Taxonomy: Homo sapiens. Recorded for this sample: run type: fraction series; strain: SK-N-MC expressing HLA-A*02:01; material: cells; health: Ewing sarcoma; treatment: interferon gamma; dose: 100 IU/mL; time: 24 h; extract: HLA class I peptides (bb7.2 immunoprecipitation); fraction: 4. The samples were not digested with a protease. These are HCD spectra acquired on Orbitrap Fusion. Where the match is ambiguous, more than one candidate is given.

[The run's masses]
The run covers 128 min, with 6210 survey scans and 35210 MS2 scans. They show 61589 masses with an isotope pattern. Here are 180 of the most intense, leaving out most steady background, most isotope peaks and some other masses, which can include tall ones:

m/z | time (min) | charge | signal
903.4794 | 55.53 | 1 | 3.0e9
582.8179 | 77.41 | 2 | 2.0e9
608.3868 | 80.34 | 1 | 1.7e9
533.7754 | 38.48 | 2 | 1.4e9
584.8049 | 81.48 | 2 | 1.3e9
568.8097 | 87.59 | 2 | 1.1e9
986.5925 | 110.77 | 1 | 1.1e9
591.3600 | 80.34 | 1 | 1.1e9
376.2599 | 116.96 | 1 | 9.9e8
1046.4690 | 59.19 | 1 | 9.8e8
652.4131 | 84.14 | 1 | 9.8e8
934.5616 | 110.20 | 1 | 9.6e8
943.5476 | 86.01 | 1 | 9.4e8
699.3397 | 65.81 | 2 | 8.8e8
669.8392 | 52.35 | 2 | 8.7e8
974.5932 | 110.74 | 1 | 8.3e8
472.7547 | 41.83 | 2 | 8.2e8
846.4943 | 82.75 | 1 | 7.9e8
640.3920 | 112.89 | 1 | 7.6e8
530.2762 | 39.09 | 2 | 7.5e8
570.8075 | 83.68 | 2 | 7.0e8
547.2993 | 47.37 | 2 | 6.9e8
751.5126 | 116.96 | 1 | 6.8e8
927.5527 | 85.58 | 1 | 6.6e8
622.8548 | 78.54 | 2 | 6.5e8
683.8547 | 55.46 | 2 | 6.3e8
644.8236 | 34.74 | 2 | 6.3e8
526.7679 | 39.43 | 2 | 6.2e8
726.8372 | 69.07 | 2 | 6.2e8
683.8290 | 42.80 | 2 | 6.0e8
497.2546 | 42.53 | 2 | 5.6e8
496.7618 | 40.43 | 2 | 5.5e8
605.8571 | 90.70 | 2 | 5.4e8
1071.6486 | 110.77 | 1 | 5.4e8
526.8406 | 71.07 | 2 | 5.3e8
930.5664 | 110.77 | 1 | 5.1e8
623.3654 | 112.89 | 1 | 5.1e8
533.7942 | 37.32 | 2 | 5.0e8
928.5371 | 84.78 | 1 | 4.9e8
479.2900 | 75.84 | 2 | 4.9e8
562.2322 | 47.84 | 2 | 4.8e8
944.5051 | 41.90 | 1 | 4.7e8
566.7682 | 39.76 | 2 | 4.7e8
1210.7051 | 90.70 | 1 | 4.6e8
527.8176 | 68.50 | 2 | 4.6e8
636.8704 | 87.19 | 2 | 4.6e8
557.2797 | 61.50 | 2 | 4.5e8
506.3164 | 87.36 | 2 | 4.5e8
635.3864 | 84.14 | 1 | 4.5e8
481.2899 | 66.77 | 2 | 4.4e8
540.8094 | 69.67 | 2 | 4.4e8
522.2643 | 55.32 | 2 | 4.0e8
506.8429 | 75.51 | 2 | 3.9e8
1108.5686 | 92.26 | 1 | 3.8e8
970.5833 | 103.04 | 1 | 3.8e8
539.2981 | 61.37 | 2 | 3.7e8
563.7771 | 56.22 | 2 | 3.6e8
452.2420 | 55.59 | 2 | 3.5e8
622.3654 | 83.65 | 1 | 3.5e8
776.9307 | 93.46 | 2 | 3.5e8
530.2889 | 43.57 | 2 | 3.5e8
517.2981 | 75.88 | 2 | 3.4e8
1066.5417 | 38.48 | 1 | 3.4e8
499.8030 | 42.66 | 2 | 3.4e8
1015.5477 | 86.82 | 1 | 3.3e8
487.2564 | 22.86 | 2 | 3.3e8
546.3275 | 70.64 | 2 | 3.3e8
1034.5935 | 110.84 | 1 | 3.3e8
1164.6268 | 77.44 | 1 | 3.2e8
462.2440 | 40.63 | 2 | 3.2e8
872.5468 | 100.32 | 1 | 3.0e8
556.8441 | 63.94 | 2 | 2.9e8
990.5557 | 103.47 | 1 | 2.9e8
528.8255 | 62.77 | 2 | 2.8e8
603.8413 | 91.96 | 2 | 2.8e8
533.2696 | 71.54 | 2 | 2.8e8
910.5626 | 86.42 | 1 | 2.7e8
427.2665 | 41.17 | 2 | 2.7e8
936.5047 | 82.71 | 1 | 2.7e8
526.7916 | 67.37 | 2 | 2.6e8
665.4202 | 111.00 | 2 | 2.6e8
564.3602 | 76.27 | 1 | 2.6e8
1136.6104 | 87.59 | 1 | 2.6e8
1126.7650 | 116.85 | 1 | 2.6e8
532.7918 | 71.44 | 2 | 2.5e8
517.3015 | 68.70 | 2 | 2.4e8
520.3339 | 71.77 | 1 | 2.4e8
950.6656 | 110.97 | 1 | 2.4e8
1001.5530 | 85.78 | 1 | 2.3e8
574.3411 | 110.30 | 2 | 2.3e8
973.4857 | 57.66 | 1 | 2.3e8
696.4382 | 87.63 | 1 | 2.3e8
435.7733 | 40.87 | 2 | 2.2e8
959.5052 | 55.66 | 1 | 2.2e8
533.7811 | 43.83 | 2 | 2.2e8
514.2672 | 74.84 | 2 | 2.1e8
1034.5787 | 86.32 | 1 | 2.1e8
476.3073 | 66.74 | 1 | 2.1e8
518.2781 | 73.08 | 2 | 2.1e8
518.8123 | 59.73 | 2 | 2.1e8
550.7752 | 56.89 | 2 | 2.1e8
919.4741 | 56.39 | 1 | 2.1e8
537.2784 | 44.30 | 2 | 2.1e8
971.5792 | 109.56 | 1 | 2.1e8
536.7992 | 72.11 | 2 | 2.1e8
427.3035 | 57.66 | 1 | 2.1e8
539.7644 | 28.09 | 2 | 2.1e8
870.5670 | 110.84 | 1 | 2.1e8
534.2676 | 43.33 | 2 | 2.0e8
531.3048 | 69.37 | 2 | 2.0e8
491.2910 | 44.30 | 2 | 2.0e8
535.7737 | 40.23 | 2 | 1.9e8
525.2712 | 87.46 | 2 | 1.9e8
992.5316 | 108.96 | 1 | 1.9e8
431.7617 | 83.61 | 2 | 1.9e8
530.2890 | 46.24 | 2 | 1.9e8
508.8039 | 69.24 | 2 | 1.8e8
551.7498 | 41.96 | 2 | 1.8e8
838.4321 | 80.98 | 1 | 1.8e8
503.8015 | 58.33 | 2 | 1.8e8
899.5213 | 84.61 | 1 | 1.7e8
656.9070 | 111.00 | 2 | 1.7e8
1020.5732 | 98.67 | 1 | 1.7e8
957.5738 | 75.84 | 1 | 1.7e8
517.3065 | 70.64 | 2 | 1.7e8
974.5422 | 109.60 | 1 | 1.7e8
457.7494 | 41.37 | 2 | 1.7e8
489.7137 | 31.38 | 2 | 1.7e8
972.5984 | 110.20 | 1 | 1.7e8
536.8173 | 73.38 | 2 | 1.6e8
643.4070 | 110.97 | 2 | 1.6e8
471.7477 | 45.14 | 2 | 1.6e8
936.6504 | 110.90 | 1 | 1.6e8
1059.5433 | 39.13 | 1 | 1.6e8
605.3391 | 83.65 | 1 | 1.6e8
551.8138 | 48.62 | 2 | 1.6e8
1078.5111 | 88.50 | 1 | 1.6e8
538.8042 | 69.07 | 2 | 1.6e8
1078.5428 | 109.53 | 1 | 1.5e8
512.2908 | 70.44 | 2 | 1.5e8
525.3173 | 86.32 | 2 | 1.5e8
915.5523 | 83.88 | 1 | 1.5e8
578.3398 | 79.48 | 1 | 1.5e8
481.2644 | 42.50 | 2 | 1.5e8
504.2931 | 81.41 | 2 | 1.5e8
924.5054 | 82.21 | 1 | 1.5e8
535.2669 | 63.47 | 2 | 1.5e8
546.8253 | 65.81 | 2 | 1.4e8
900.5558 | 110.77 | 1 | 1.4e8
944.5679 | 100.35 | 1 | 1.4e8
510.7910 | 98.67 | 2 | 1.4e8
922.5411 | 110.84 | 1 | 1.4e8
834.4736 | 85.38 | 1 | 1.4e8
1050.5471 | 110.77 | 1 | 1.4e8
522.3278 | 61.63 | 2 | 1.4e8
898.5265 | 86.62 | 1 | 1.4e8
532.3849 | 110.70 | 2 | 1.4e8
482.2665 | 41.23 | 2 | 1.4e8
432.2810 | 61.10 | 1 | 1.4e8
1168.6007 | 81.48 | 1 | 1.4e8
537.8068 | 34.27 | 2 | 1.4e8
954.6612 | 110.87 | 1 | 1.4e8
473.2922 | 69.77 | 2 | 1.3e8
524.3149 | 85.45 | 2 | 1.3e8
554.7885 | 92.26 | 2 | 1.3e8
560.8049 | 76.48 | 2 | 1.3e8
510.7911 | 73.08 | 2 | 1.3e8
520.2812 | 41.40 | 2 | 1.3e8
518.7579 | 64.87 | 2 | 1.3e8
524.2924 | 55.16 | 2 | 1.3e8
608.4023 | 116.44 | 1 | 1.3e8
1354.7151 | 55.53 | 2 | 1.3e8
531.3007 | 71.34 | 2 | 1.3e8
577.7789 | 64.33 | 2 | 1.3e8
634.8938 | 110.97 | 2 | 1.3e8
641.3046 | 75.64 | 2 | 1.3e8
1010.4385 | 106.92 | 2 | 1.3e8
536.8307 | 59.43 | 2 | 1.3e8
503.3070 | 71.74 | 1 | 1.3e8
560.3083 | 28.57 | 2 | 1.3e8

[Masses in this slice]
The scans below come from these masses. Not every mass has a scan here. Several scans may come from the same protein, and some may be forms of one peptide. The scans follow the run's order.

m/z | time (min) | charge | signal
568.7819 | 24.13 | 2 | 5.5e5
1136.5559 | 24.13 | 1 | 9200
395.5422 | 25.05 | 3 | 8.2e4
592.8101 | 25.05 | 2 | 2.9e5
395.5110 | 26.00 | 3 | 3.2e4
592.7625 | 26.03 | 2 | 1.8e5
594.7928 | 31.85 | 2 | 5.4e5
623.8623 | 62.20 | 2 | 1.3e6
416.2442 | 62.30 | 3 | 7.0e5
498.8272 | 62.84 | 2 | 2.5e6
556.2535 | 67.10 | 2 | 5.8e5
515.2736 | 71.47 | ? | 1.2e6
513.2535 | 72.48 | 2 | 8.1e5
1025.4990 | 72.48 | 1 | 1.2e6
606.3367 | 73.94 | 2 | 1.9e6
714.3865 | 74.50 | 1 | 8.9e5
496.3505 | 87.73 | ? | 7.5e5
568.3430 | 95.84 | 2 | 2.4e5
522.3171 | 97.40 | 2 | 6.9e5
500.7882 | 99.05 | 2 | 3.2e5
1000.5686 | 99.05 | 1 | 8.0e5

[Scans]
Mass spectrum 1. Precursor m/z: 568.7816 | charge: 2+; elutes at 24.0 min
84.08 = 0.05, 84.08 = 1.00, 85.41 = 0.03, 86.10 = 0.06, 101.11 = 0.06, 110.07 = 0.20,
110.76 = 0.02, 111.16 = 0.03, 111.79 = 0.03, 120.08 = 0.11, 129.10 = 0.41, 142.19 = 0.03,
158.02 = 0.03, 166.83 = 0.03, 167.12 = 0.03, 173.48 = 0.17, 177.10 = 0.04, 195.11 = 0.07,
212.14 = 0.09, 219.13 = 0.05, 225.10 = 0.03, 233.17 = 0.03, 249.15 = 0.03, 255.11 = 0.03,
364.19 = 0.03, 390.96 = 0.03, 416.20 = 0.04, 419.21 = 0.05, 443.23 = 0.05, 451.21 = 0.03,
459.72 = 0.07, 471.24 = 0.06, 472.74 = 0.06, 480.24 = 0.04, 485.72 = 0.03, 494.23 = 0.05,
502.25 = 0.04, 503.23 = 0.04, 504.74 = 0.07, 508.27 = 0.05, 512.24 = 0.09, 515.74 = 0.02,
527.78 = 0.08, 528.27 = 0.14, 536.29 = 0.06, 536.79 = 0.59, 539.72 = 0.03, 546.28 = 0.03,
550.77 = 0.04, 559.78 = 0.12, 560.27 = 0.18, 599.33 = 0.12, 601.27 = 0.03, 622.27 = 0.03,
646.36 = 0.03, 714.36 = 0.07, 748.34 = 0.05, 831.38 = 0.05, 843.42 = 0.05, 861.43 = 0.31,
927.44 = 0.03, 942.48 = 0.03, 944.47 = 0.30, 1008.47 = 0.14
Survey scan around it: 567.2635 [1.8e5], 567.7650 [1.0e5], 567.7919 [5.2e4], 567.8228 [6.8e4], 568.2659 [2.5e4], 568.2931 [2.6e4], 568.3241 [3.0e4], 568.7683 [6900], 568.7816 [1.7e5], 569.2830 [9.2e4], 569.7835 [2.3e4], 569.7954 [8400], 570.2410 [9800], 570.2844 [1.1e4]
Fragment matches:
84.08 → immonium K-NH3
86.10 → immonium L/I
101.11 → a1+
110.07 → immonium H
120.08 → immonium F
212.14 → b2-CH4SO+
219.13 → y2+
416.20 → b6++
443.23 → y4+
451.21 → b7-NH3++
459.72 → b7++
472.74 → y8-CH4SO++
494.23 → b8-H2O++
503.23 → b8++
504.74 → y8++
536.79 → prec-CH4SO++
559.78 → prec-H2O++
560.27 → prec-NH3++
599.33 → y5+
714.36 → y6+
843.42 → y7-H2O+
861.43 → y7+
944.47 → y8-CH4SO+
1008.47 → y8+
Putative peptide: KM(+15.99)FDRHSSL
Estimated confidence: 99%
Protein: Clathrin heavy chain 1 (CLTC, Q00610)

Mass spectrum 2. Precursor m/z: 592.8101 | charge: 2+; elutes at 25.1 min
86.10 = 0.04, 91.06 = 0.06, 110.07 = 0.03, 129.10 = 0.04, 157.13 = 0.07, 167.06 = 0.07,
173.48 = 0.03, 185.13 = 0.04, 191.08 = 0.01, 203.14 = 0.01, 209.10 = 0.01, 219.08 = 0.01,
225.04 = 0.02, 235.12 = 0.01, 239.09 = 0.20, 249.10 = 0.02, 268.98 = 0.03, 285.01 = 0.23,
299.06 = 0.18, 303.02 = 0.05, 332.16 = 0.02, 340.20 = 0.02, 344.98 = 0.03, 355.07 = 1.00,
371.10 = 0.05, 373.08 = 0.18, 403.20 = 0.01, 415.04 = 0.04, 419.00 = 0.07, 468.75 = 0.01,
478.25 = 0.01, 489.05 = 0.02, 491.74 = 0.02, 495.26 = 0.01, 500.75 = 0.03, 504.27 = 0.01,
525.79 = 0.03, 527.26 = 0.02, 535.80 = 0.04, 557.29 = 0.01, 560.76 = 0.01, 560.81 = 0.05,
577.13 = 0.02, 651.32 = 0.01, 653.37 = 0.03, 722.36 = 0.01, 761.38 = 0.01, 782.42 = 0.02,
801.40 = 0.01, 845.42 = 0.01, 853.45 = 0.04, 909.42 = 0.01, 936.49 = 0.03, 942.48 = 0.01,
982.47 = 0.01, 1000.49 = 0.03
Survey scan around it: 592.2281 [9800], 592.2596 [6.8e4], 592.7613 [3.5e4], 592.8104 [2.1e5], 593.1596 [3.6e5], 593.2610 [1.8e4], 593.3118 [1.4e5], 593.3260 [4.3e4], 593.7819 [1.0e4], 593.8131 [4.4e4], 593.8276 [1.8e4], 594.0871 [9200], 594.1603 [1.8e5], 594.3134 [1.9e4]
Fragment matches:
86.10 → immonium L/I
110.07 → immonium H
157.13 → a2+
185.13 → b2+
203.14 → y2+
332.16 → b3+
340.20 → y3+
403.20 → b4+
468.75 → y9-CH4SO++
491.74 → b9++
500.75 → y9++
527.26 → b10++
557.29 → y10++
560.81 → prec-CH4SO++
653.37 → y6+
782.42 → y7+
845.42 → b8+
853.45 → y8+
936.49 → y9-CH4SO+
982.47 → b9+
1000.49 → y9+
Putative peptide: AIM(+15.99)AEGKQHAL
Estimated confidence: 90%
Protein: Malignant T-cell-amplified sequence 1 (MCTS1, Q9ULC4)

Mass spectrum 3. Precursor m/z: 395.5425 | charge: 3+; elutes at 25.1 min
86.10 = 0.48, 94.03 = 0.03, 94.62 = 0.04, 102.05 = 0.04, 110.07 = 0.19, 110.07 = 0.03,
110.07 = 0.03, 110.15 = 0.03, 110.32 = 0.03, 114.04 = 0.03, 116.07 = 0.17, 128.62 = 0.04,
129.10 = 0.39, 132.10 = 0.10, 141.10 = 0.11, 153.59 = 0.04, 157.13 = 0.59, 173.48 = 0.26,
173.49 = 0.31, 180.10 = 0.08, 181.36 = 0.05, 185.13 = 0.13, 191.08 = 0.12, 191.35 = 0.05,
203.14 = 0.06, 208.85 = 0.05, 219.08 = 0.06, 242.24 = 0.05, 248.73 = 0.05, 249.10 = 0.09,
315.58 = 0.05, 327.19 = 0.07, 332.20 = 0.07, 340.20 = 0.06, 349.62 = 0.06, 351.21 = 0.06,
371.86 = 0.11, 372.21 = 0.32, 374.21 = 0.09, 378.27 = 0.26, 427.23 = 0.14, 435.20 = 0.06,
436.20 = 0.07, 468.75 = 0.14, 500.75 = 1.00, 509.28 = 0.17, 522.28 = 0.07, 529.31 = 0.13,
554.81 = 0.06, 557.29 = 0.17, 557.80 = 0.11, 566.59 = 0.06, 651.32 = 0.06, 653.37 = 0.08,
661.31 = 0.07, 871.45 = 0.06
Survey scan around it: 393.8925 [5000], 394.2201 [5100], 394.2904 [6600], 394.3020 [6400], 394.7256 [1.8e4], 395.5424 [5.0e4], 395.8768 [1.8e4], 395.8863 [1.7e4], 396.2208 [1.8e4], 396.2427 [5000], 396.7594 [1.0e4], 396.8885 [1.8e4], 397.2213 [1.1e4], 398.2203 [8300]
Same neutral mass as scan 2, in a different charge state and at about the same time. Shared peaks include that scan's b2+, y2+, y3+, y6+, y9++ and y10++.
Fragment matches:
86.10 → immonium L/I
102.05 → immonium E
110.07 → immonium H
132.10 → y1+
157.13 → a2+
185.13 → b2+
191.08 → int(M(+15.99)A-CO)
203.14 → y2+
219.08 → int(M(+15.99)A)
327.19 → y6++
340.20 → y3+
371.86 → y10+++
374.21 → prec-CH4SO+++
427.23 → y8++
468.75 → y9-CH4SO++
500.75 → y9++
557.29 → y10++
653.37 → y6+
Putative peptide: AIM(+15.99)AEGKQHAL
Estimated confidence: 99%
Protein: Malignant T-cell-amplified sequence 1 (MCTS1, Q9ULC4)

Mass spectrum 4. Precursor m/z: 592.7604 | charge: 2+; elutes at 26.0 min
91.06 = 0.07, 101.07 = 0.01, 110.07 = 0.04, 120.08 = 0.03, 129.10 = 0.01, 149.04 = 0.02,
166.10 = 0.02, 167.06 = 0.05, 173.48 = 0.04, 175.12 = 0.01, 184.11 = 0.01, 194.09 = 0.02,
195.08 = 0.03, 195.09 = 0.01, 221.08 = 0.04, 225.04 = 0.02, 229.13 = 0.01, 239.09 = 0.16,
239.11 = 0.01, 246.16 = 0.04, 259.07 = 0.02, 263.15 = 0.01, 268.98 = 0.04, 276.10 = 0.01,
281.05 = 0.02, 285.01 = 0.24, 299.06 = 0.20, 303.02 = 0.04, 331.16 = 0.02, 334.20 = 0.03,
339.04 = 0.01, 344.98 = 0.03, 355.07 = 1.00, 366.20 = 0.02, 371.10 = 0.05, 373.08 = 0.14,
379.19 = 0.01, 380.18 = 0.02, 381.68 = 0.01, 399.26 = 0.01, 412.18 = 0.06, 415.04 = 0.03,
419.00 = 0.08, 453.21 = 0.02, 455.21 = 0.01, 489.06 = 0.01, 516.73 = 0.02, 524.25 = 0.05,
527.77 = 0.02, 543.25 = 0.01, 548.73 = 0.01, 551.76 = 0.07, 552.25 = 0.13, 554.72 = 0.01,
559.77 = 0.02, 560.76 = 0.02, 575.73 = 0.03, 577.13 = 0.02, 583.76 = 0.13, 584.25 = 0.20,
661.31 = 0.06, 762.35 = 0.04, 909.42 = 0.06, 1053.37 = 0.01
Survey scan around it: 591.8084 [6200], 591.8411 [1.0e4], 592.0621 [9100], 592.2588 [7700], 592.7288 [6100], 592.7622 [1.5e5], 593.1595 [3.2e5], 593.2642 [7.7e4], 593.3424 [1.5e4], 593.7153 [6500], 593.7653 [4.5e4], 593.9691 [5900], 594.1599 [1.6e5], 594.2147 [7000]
Fragment matches:
101.07 → a1+
110.07 → immonium H
120.08 → immonium F
229.13 → y2-NH3+
246.16 → y2+
259.07 → b2-NH3+
276.10 → b2+
331.16 → y5++
381.68 → y6++
455.21 → y7++
524.25 → y4+
560.76 → prec-CH4SO++
583.76 → prec-H2O++
584.25 → prec-NH3++
661.31 → y5+
762.35 → y6+
909.42 → y7+
Putative peptide: QM(+15.99)FTHYDRA
Estimated confidence: 99%
Protein: Clathrin heavy chain 1 (CLTC, Q00610)

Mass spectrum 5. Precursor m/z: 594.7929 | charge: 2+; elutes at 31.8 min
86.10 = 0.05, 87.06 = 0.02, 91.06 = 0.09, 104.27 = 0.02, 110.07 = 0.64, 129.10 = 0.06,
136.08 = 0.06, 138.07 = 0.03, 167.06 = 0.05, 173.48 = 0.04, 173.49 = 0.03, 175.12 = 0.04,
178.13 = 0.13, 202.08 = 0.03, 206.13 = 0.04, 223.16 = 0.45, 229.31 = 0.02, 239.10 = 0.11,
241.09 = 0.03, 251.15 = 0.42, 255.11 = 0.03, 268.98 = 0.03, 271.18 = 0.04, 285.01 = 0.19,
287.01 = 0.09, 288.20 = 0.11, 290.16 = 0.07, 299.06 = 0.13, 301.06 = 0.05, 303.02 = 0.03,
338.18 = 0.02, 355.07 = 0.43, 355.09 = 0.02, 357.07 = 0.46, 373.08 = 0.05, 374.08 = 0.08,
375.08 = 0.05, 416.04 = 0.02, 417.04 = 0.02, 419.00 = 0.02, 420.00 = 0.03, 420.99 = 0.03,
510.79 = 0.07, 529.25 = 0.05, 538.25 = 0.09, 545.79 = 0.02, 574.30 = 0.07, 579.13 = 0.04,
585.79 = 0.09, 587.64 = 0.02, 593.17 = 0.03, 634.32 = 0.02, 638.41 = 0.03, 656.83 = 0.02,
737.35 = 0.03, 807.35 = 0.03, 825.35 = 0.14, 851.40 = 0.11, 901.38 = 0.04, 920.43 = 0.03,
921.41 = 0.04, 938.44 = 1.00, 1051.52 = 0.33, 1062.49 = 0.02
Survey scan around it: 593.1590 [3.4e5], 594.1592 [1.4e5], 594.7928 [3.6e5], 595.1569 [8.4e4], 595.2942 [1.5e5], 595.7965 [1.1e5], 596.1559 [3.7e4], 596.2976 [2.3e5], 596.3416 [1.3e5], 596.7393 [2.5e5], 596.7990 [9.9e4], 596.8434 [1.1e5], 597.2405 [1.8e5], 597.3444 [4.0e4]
Fragment matches:
86.10 → immonium L/I
87.06 → immonium N
110.07 → immonium H
136.08 → immonium Y
202.08 → int(SN)
223.16 → a2+
251.15 → b2+
271.18 → y2-NH3+
288.20 → y2+
338.18 → b3+
529.25 → b9++
574.30 → y5+
585.79 → prec-H2O++
737.35 → y6+
851.40 → y7+
901.38 → b8+
920.43 → y8-H2O+
921.41 → y8-NH3+
938.44 → y8+
1051.52 → y9+
Putative peptide: HLSNYGNDRL
Estimated confidence: 99%
Protein: Bifunctional heparan sulfate N-deacetylase/N-sulfotransferase 1 (NDST1, P52848) (or a close relative)

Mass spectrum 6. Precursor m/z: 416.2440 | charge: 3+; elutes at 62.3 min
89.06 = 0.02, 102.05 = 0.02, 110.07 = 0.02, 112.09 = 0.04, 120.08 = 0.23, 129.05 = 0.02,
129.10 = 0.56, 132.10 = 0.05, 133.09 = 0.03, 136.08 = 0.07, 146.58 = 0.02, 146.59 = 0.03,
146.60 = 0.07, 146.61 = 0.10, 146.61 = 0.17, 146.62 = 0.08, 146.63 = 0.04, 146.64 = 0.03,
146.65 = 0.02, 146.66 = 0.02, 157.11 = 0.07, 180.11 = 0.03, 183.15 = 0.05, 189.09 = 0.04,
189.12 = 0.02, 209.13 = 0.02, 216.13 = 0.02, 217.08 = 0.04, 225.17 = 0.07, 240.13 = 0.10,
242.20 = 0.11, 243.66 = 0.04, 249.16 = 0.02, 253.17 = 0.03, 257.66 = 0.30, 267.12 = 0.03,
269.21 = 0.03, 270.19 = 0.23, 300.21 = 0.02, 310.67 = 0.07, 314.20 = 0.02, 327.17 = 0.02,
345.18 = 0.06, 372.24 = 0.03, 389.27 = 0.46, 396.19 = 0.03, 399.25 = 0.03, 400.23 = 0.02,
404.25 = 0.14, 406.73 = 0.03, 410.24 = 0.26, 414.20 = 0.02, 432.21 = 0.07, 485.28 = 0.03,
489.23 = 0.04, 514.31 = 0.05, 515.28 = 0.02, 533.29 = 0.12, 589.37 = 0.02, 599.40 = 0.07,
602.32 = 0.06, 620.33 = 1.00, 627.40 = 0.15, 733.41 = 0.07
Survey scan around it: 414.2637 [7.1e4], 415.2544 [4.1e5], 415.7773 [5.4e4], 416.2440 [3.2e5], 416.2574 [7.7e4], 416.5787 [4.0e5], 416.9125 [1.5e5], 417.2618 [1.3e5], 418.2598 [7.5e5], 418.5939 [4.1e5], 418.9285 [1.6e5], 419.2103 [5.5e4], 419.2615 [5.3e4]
Fragment matches:
102.05 → immonium E
112.09 → immonium R-NH3
120.08 → immonium F
132.10 → y1+
189.09 → int(SE-CO)
189.12 → y2+
209.13 → b3++
216.13 → int(KS)
217.08 → int(SE)
242.20 → a2+
253.17 → b2-NH3+
257.66 → b4++
270.19 → b2+
310.67 → y6++
314.20 → b5++
327.17 → int(SEK-H2O)
345.18 → int(SEK)
389.27 → a3+
399.25 → b3-H2O+
400.23 → b3-NH3+
404.25 → y4+
406.73 → y8-H2O++
410.24 → prec-H2O+++
432.21 → int(SEKS)
514.31 → b4+
515.28 → y5-H2O+
533.29 → y5+
599.40 → a5+
602.32 → y6-H2O+
620.33 → y6+
627.40 → b5+
733.41 → y7+
Putative peptide: RLFPLSEKSGL
Estimated confidence: 99%
Protein: THO complex subunit 1 (THOC1, Q96FV9)

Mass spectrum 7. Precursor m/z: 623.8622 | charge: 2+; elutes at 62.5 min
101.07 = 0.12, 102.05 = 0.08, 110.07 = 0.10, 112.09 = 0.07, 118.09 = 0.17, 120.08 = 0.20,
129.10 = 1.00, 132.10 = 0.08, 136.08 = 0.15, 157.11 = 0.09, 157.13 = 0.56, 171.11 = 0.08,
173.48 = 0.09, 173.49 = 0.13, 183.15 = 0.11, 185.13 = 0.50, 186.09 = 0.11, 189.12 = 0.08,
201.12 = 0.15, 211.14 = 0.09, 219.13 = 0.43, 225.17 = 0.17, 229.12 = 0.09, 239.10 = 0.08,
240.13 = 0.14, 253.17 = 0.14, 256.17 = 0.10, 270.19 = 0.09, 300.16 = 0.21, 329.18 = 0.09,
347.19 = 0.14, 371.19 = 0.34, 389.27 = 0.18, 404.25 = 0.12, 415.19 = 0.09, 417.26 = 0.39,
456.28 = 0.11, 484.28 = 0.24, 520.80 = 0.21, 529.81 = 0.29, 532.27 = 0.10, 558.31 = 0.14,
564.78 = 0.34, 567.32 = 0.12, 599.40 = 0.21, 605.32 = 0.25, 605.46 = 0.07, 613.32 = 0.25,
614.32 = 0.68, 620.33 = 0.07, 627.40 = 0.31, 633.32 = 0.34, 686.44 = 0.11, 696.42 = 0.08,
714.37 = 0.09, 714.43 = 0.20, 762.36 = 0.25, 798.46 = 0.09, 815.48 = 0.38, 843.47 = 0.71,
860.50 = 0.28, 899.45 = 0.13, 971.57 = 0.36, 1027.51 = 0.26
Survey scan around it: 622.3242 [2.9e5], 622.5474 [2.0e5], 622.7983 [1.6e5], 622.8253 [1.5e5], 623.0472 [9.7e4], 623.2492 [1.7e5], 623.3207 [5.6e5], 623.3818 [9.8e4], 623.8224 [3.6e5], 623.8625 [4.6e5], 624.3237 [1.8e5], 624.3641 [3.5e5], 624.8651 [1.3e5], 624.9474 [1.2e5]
Same neutral mass as scan 6, at another charge and at about the same time. Recurring here: that scan's b2+, b5+, y1+, y2+, y4+ and y6+.
Fragment matches:
102.05 → immonium E
112.09 → immonium R-NH3
120.08 → immonium F
132.10 → y1+
171.11 → y2-H2O+
189.12 → y2+
253.17 → b2-NH3+
270.19 → b2+
389.27 → a3+
404.25 → y4+
417.26 → b3+
520.80 → b9-H2O++
529.81 → b9++
558.31 → b10++
599.40 → a5+
620.33 → y6+
627.40 → b5+
686.44 → a6+
696.42 → b6-H2O+
714.43 → b6+
815.48 → a7+
843.47 → b7+
971.57 → b8+
Putative peptide: RLFPLSEKSGL
Estimated confidence: 99%
Protein: THO complex subunit 1 (THOC1, Q96FV9)

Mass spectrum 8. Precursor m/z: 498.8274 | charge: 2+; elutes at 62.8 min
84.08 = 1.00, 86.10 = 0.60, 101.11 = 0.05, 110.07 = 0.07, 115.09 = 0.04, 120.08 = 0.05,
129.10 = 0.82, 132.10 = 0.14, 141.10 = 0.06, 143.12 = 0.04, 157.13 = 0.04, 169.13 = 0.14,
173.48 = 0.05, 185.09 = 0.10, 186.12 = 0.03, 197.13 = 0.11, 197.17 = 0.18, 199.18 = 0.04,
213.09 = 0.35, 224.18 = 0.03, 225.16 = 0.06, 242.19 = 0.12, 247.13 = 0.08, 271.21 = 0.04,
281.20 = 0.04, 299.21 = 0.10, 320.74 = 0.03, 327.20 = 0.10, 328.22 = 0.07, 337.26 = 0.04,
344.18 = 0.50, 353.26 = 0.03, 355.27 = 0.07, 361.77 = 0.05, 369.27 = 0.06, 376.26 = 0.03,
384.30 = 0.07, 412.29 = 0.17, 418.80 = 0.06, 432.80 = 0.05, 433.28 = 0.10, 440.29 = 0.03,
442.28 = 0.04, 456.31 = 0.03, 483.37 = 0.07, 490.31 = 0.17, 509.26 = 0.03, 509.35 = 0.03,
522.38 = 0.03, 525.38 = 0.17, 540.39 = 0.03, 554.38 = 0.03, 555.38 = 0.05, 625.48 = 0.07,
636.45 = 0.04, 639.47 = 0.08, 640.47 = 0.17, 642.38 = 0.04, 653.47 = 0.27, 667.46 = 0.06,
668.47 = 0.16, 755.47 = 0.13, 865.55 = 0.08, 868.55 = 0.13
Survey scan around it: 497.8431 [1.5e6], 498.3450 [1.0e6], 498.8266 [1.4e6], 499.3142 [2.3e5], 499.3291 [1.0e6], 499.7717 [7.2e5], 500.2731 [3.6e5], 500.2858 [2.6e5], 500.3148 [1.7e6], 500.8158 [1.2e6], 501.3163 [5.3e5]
Fragment matches:
84.08 → immonium K-NH3
86.10 → immonium L/I
101.11 → a1+
132.10 → y1+
224.18 → b2-H2O+
225.16 → b2-NH3+
242.19 → b2+
247.13 → y2+
299.21 → int(LKG)
337.26 → b3-H2O+
344.18 → y3+
355.27 → b3+
412.29 → int(LLKG)
433.28 → b8++
483.37 → b4+
490.31 → prec-NH3++
522.38 → b5-H2O+
540.39 → b5+
625.48 → a6+
636.45 → b6-NH3+
642.38 → y6+
653.47 → b6+
755.47 → y7+
865.55 → b8+
868.55 → y8+
Putative peptide: KLLKGIPDL
Estimated confidence: 99%
Protein: Squalene monooxygenase (SQLE, Q14534)

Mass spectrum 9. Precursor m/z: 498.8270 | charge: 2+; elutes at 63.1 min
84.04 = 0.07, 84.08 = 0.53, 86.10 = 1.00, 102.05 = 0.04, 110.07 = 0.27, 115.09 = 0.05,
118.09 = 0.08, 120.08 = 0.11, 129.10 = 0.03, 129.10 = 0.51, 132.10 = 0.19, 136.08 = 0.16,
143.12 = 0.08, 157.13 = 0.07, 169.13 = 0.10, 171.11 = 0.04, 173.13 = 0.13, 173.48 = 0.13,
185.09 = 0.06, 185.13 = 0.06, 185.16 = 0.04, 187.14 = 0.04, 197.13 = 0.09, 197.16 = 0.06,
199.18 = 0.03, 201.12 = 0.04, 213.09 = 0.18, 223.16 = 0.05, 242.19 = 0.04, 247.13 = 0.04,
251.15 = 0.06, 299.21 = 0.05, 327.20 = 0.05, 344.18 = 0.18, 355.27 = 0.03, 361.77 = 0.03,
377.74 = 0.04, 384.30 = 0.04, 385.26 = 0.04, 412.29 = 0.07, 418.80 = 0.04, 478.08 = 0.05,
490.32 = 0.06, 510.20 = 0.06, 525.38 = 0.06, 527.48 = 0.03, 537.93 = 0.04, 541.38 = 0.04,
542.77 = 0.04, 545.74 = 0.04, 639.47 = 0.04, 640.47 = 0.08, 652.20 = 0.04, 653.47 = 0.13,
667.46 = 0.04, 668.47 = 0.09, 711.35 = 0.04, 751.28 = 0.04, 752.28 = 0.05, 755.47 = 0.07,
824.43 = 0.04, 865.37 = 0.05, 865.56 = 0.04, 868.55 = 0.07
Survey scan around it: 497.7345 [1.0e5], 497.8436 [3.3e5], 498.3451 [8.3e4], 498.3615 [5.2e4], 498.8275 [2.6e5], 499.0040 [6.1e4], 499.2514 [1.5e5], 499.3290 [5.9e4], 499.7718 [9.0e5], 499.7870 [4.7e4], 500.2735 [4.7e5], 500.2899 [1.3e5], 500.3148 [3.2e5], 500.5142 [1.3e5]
The same precursor as scan 8 and at about the same time. Recurring here: scan 8's b3+, b6+, b8+, y1+, y2+, y3+, y7+ and y8+.
Fragment matches:
84.08 → immonium K-NH3
86.10 → immonium L/I
132.10 → y1+
242.19 → b2+
247.13 → y2+
299.21 → int(LKG)
344.18 → y3+
355.27 → b3+
412.29 → int(LLKG)
490.32 → prec-NH3++
653.47 → b6+
755.47 → y7+
865.56 → b8+
868.55 → y8+
Putative peptide: KLLKGIPDL
Estimated confidence: 99%
Protein: Squalene monooxygenase (SQLE, Q14534)

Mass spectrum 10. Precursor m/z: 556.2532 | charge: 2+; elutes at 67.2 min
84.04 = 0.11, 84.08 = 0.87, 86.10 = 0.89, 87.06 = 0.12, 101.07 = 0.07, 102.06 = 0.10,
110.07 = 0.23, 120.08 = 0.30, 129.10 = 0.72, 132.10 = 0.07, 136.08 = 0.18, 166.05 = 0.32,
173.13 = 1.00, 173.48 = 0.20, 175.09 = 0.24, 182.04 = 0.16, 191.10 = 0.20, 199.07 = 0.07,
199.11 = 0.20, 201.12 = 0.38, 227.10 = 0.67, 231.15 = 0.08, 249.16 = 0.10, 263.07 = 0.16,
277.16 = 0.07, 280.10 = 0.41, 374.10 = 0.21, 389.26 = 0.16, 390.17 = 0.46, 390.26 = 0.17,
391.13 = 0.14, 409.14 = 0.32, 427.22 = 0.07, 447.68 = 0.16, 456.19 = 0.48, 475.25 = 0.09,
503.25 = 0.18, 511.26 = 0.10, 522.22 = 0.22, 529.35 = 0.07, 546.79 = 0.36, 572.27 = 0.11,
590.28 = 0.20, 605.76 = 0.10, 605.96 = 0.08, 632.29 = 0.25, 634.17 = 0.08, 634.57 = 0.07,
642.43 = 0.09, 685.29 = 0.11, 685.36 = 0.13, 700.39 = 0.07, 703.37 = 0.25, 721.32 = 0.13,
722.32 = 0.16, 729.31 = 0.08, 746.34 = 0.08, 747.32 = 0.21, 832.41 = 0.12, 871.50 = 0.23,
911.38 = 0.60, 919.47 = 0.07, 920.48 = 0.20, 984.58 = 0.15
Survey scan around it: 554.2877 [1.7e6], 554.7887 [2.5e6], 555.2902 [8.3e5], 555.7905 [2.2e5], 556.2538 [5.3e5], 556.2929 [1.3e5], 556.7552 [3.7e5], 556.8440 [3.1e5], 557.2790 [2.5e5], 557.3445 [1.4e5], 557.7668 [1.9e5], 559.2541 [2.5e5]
Fragment matches:
84.04 → immonium E-H2O
86.10 → immonium L/I
87.06 → immonium N
102.06 → immonium E
136.08 → immonium Y
166.05 → y1+
173.13 → a2+
201.12 → b2+
263.07 → y2-NH3+
280.10 → y2+
390.17 → int(PEY)
391.13 → y3-H2O+
409.14 → y3+
427.22 → b4+
503.25 → int(LPEY)
522.22 → y4+
572.27 → b5-H2O+
590.28 → b5+
632.29 → int(PEYLE)
685.29 → y5+
685.36 → b6-H2O+
703.37 → b6+
746.34 → int(PEYLEN)
832.41 → b7+
911.38 → y7+
Putative peptide: SLPEYLENM(+15.99)
Estimated confidence: 99%
Protein: THO complex subunit 1 (THOC1, Q96FV9)

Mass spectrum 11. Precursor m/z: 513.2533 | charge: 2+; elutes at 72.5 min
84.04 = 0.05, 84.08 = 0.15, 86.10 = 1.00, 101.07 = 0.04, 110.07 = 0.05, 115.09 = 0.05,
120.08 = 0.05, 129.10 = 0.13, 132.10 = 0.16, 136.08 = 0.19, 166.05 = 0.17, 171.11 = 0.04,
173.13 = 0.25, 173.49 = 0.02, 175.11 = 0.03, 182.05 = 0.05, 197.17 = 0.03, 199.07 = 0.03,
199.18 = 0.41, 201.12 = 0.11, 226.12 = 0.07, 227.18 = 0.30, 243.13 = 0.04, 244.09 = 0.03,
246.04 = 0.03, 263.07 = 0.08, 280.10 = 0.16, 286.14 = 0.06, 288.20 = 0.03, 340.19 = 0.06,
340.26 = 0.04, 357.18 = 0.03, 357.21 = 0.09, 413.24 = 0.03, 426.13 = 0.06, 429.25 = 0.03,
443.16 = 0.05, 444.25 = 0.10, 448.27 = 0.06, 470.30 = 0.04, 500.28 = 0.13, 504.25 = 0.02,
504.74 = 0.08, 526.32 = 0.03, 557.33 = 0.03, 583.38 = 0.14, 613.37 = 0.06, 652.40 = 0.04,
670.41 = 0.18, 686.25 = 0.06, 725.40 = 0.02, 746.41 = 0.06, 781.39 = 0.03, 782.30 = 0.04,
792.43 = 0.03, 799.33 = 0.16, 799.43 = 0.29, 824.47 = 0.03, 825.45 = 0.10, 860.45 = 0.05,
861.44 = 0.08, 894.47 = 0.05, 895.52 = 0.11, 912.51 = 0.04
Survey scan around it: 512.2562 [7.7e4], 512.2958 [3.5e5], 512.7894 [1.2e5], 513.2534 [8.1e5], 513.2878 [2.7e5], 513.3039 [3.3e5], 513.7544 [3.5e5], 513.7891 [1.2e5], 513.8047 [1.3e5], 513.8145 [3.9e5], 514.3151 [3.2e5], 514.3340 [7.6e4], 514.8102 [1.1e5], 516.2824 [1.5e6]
Fragment matches:
86.10 → immonium L/I
136.08 → immonium Y
166.05 → y1+
171.11 → int(LG)
199.18 → a2+
227.18 → b2+
244.09 → int(GDA)
263.07 → y2-NH3+
280.10 → y2+
286.14 → int(LGD)
340.26 → b3+
357.18 → int(LGDA)
426.13 → y3-NH3+
443.16 → y3+
504.25 → prec-H2O++
504.74 → prec-NH3++
686.25 → y6+
746.41 → b7+
782.30 → y7-NH3+
799.33 → y7+
860.45 → b8+
Putative peptide: LLLGDAYNM(+15.99)
Estimated confidence: 99%
Protein: Squalene monooxygenase (SQLE, Q14534)
Further peaks fit a co-eluting peptide: KLDIISPQL [z=2] - y1+ 132.10, b3+ 357.21, y4+ 444.25, b4+ 470.30, y5+ 557.33, b5+ 583.38, b6+ 670.41, b8+ 895.52

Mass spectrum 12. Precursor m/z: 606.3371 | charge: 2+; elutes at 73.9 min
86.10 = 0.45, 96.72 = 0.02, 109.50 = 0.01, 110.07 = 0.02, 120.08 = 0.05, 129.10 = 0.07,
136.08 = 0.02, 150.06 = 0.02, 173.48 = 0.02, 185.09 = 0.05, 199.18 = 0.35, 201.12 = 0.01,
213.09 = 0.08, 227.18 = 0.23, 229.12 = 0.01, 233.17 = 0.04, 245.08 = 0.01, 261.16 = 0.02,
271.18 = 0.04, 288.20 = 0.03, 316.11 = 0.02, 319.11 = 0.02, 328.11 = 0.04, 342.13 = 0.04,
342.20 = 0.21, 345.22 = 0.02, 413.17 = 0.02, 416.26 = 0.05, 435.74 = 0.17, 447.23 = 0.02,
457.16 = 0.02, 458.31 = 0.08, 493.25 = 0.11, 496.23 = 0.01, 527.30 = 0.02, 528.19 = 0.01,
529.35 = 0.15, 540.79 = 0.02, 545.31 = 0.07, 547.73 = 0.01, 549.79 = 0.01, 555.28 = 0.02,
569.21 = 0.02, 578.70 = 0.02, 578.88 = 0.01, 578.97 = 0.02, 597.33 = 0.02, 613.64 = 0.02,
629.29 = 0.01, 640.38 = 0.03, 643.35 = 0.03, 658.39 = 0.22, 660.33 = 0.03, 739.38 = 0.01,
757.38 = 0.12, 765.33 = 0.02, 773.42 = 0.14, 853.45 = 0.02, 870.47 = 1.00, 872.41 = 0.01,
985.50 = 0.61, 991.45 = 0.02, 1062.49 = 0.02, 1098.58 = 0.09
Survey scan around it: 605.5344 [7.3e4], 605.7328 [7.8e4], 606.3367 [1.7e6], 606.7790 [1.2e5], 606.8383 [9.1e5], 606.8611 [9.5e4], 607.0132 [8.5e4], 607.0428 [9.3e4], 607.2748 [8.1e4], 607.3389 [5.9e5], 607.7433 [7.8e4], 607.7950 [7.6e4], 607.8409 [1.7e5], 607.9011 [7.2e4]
Fragment matches:
86.10 → immonium L/I
185.09 → int(DP-CO)
199.18 → a2+
201.12 → int(LD-CO)
213.09 → int(DP)
227.18 → b2+
229.12 → int(LD)
245.08 → int(DE)
271.18 → y2-NH3+
288.20 → y2+
316.11 → int(DEA)
328.11 → int(DPD)
342.13 → int(PDE)
342.20 → b3+
413.17 → int(PDEA)
435.74 → y8++
457.16 → int(DPDE)
458.31 → y4+
493.25 → y9++
529.35 → y5+
540.79 → b10++
549.79 → y10++
597.33 → prec-H2O++
640.38 → y6-H2O+
658.39 → y6+
773.42 → y7+
853.45 → y8-NH3+
870.47 → y8+
985.50 → y9+
1098.58 → y10+
Putative peptide: ILDPDEAGLRL
Estimated confidence: 99%
Protein: Peroxisomal targeting signal 2 receptor (PEX7, O00628)

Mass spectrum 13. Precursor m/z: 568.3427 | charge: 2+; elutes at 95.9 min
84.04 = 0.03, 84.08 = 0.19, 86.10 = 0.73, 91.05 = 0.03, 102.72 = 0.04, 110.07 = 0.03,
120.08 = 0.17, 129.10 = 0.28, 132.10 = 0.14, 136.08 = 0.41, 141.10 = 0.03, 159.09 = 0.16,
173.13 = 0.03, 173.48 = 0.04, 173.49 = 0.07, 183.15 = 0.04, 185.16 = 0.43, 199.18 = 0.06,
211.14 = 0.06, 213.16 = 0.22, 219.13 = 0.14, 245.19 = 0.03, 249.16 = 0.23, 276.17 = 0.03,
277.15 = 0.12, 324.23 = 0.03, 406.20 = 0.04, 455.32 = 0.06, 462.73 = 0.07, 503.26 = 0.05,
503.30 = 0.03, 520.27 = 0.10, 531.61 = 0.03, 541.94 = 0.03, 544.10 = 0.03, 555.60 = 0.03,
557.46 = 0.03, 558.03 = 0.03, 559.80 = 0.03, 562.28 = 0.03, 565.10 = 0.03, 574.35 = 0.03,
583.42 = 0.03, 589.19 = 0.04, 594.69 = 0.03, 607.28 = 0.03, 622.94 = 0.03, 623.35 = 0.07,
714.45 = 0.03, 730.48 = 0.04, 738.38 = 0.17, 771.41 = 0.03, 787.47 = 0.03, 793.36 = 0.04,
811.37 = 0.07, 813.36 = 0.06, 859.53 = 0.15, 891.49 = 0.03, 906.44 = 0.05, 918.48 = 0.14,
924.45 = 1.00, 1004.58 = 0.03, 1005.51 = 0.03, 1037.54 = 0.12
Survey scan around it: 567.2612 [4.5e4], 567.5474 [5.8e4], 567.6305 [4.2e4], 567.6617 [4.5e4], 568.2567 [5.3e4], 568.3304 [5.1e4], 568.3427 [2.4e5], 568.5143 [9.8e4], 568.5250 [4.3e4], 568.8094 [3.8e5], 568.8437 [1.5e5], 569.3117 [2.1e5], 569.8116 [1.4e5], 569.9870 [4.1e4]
Fragment matches:
84.04 → immonium E-H2O
84.08 → immonium K-NH3
86.10 → immonium L/I
120.08 → immonium F
132.10 → y1+
136.08 → immonium Y
245.19 → y2+
249.16 → a2+
277.15 → b2+
324.23 → int(PLL)
406.20 → b3+
455.32 → y4+
583.42 → y5+
730.48 → y6+
859.53 → y7+
891.49 → b7+
1004.58 → b8+
Putative peptide: YLEFKPLLL
Estimated confidence: 99%
Protein: Clathrin heavy chain 1 (CLTC, Q00610)
Further peaks fit a co-eluting peptide: VLWDRTFSL [z=2] - b2+ 213.16, y2+ 219.13, y5+ 623.35, y6+ 738.38, b6+ 771.41, b7+ 918.48, y7+ 924.45, b8+ 1005.51, y8+ 1037.54

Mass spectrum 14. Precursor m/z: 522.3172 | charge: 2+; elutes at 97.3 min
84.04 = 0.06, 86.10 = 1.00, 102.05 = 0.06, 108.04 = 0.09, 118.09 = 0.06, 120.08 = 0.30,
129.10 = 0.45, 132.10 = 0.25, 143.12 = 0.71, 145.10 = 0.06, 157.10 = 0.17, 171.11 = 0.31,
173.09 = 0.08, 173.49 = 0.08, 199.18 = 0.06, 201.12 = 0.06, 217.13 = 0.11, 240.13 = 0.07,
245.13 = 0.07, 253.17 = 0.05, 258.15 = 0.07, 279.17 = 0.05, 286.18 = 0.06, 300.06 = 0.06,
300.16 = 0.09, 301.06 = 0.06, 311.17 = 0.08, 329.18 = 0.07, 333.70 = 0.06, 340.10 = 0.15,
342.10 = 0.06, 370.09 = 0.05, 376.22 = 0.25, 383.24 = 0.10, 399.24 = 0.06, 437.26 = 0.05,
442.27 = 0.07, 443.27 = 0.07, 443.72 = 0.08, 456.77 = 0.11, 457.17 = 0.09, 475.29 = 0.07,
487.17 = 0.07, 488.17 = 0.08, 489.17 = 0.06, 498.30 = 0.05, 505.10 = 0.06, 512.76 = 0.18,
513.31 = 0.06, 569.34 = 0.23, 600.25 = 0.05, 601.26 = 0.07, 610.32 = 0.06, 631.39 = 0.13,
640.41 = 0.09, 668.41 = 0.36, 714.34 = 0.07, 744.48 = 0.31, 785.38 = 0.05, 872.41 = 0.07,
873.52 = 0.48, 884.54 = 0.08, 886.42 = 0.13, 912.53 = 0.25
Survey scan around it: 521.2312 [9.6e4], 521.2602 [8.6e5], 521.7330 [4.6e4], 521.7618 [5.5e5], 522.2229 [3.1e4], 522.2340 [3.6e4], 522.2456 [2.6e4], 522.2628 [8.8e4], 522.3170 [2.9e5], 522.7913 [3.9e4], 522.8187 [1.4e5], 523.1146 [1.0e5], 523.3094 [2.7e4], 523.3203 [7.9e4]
Fragment matches:
84.04 → immonium E-H2O
86.10 → immonium L/I
102.05 → immonium E
120.08 → immonium F
132.10 → y1+
143.12 → a2+
171.11 → b2+
217.13 → int(PF-CO)
245.13 → int(PF)
279.17 → y2+
300.16 → b3+
376.22 → y3+
383.24 → b7++
399.24 → int(ELR)
437.26 → y7++
456.77 → b8++
475.29 → y4+
498.30 → int(ELRV)
513.31 → prec-H2O++
569.34 → b5+
631.39 → y5+
640.41 → a6+
668.41 → b6+
744.48 → y6+
873.52 → y7+
884.54 → a8+
912.53 → b8+
Putative peptide: GLELRVPFL
Estimated confidence: 99%
Protein: Asparagine synthetase [glutamine-hydrolyzing] (ASNS, P08243)

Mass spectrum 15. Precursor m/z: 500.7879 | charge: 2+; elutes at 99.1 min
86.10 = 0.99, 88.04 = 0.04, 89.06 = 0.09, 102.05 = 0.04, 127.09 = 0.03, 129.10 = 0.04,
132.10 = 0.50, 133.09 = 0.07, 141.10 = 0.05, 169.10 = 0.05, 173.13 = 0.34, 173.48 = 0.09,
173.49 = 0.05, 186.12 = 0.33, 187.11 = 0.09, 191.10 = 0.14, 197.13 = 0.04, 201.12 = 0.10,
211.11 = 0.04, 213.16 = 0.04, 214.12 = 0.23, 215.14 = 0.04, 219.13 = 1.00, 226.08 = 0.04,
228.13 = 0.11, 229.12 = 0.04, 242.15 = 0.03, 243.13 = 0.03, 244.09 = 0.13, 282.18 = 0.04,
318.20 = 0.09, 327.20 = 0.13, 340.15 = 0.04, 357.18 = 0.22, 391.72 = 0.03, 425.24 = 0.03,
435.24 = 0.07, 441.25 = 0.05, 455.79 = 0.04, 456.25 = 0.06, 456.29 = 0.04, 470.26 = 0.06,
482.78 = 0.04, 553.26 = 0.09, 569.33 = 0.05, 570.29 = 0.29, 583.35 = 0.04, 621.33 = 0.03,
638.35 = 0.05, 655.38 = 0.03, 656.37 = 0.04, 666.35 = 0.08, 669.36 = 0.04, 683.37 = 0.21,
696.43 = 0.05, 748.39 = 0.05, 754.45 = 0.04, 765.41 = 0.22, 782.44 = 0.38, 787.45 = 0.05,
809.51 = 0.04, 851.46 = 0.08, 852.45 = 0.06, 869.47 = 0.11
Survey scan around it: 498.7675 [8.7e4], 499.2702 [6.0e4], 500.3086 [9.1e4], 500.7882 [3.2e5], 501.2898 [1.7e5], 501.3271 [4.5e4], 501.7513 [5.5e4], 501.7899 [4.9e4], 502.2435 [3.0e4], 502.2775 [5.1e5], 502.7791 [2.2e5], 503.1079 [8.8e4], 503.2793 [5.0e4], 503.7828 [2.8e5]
Fragment matches:
86.10 → immonium L/I
102.05 → immonium E
132.10 → y1+
169.10 → int(VS-H2O)
186.12 → a2+
187.11 → int(VS)
201.12 → y2-H2O+
213.16 → int(VL)
214.12 → b2+
215.14 → int(EI-CO)
219.13 → y2+
226.08 → int(NE-H2O)
228.13 → int(LN)
243.13 → int(EI)
244.09 → int(NE)
318.20 → y3+
327.20 → b3+
357.18 → int(LNE)
441.25 → b4+
456.25 → int(VLNE)
470.26 → int(LNEI)
553.26 → b5-NH3+
570.29 → b5+
655.38 → a6+
666.35 → b6-NH3+
683.37 → b6+
754.45 → a7+
765.41 → b7-NH3+
782.44 → b7+
787.45 → y7+
851.46 → b8-H2O+
852.45 → b8-NH3+
869.47 → b8+
Putative peptide: NVLNEIVSI
Estimated confidence: 99%
Protein: Tumor necrosis factor receptor superfamily member 10B (TNFRSF10B, O14763)

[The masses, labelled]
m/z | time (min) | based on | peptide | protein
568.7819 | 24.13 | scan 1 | KM(+15.99)FDRHSSL | CLTC
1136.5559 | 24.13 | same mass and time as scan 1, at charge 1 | KM(+15.99)FDRHSSL | CLTC
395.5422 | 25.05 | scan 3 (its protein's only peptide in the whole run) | AIM(+15.99)AEGKQHAL | MCTS1 (rests on one peptide)
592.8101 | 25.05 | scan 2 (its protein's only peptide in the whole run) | AIM(+15.99)AEGKQHAL | MCTS1 (rests on one peptide)
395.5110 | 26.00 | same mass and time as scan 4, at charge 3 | QM(+15.99)FTHYDRA | CLTC
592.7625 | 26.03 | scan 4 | QM(+15.99)FTHYDRA | CLTC
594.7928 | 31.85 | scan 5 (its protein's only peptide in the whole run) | HLSNYGNDRL | NDST1 (or a close relative) (rests on one peptide)
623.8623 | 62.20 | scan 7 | RLFPLSEKSGL | THOC1
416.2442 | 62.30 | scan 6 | RLFPLSEKSGL | THOC1
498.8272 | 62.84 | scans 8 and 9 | KLLKGIPDL | SQLE
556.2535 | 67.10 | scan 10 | SLPEYLENM(+15.99) | THOC1
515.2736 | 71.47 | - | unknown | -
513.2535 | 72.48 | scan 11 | LLLGDAYNM(+15.99) | SQLE
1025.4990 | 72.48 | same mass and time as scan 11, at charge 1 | LLLGDAYNM(+15.99) | SQLE
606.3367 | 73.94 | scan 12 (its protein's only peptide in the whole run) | ILDPDEAGLRL | PEX7 (rests on one peptide)
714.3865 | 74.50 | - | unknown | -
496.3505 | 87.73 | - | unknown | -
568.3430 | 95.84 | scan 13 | YLEFKPLLL | CLTC
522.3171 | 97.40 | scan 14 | GLELRVPFL | ASNS
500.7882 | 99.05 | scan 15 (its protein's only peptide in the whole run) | NVLNEIVSI | TNFRSF10B (rests on one peptide)
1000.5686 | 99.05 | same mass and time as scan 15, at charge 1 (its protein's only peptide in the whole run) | NVLNEIVSI | TNFRSF10B (rests on one peptide)

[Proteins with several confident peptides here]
- Scans 1, 4 and 13: 3 peptides of Clathrin heavy chain 1 (CLTC, Q00610). These scans cover residues 140-148, 603-611 and 1411-1419 of its 1675 residues.
- Scans 6, 7 and 10: 2 peptides of THO complex subunit 1 (THOC1, Q96FV9). These scans cover residues 165-175 and 517-525 of its 657 residues.
- Scans 8, 9 and 11: 2 peptides of Squalene monooxygenase (SQLE, Q14534). These scans cover residues 404-412 and 433-441 of its 574 residues.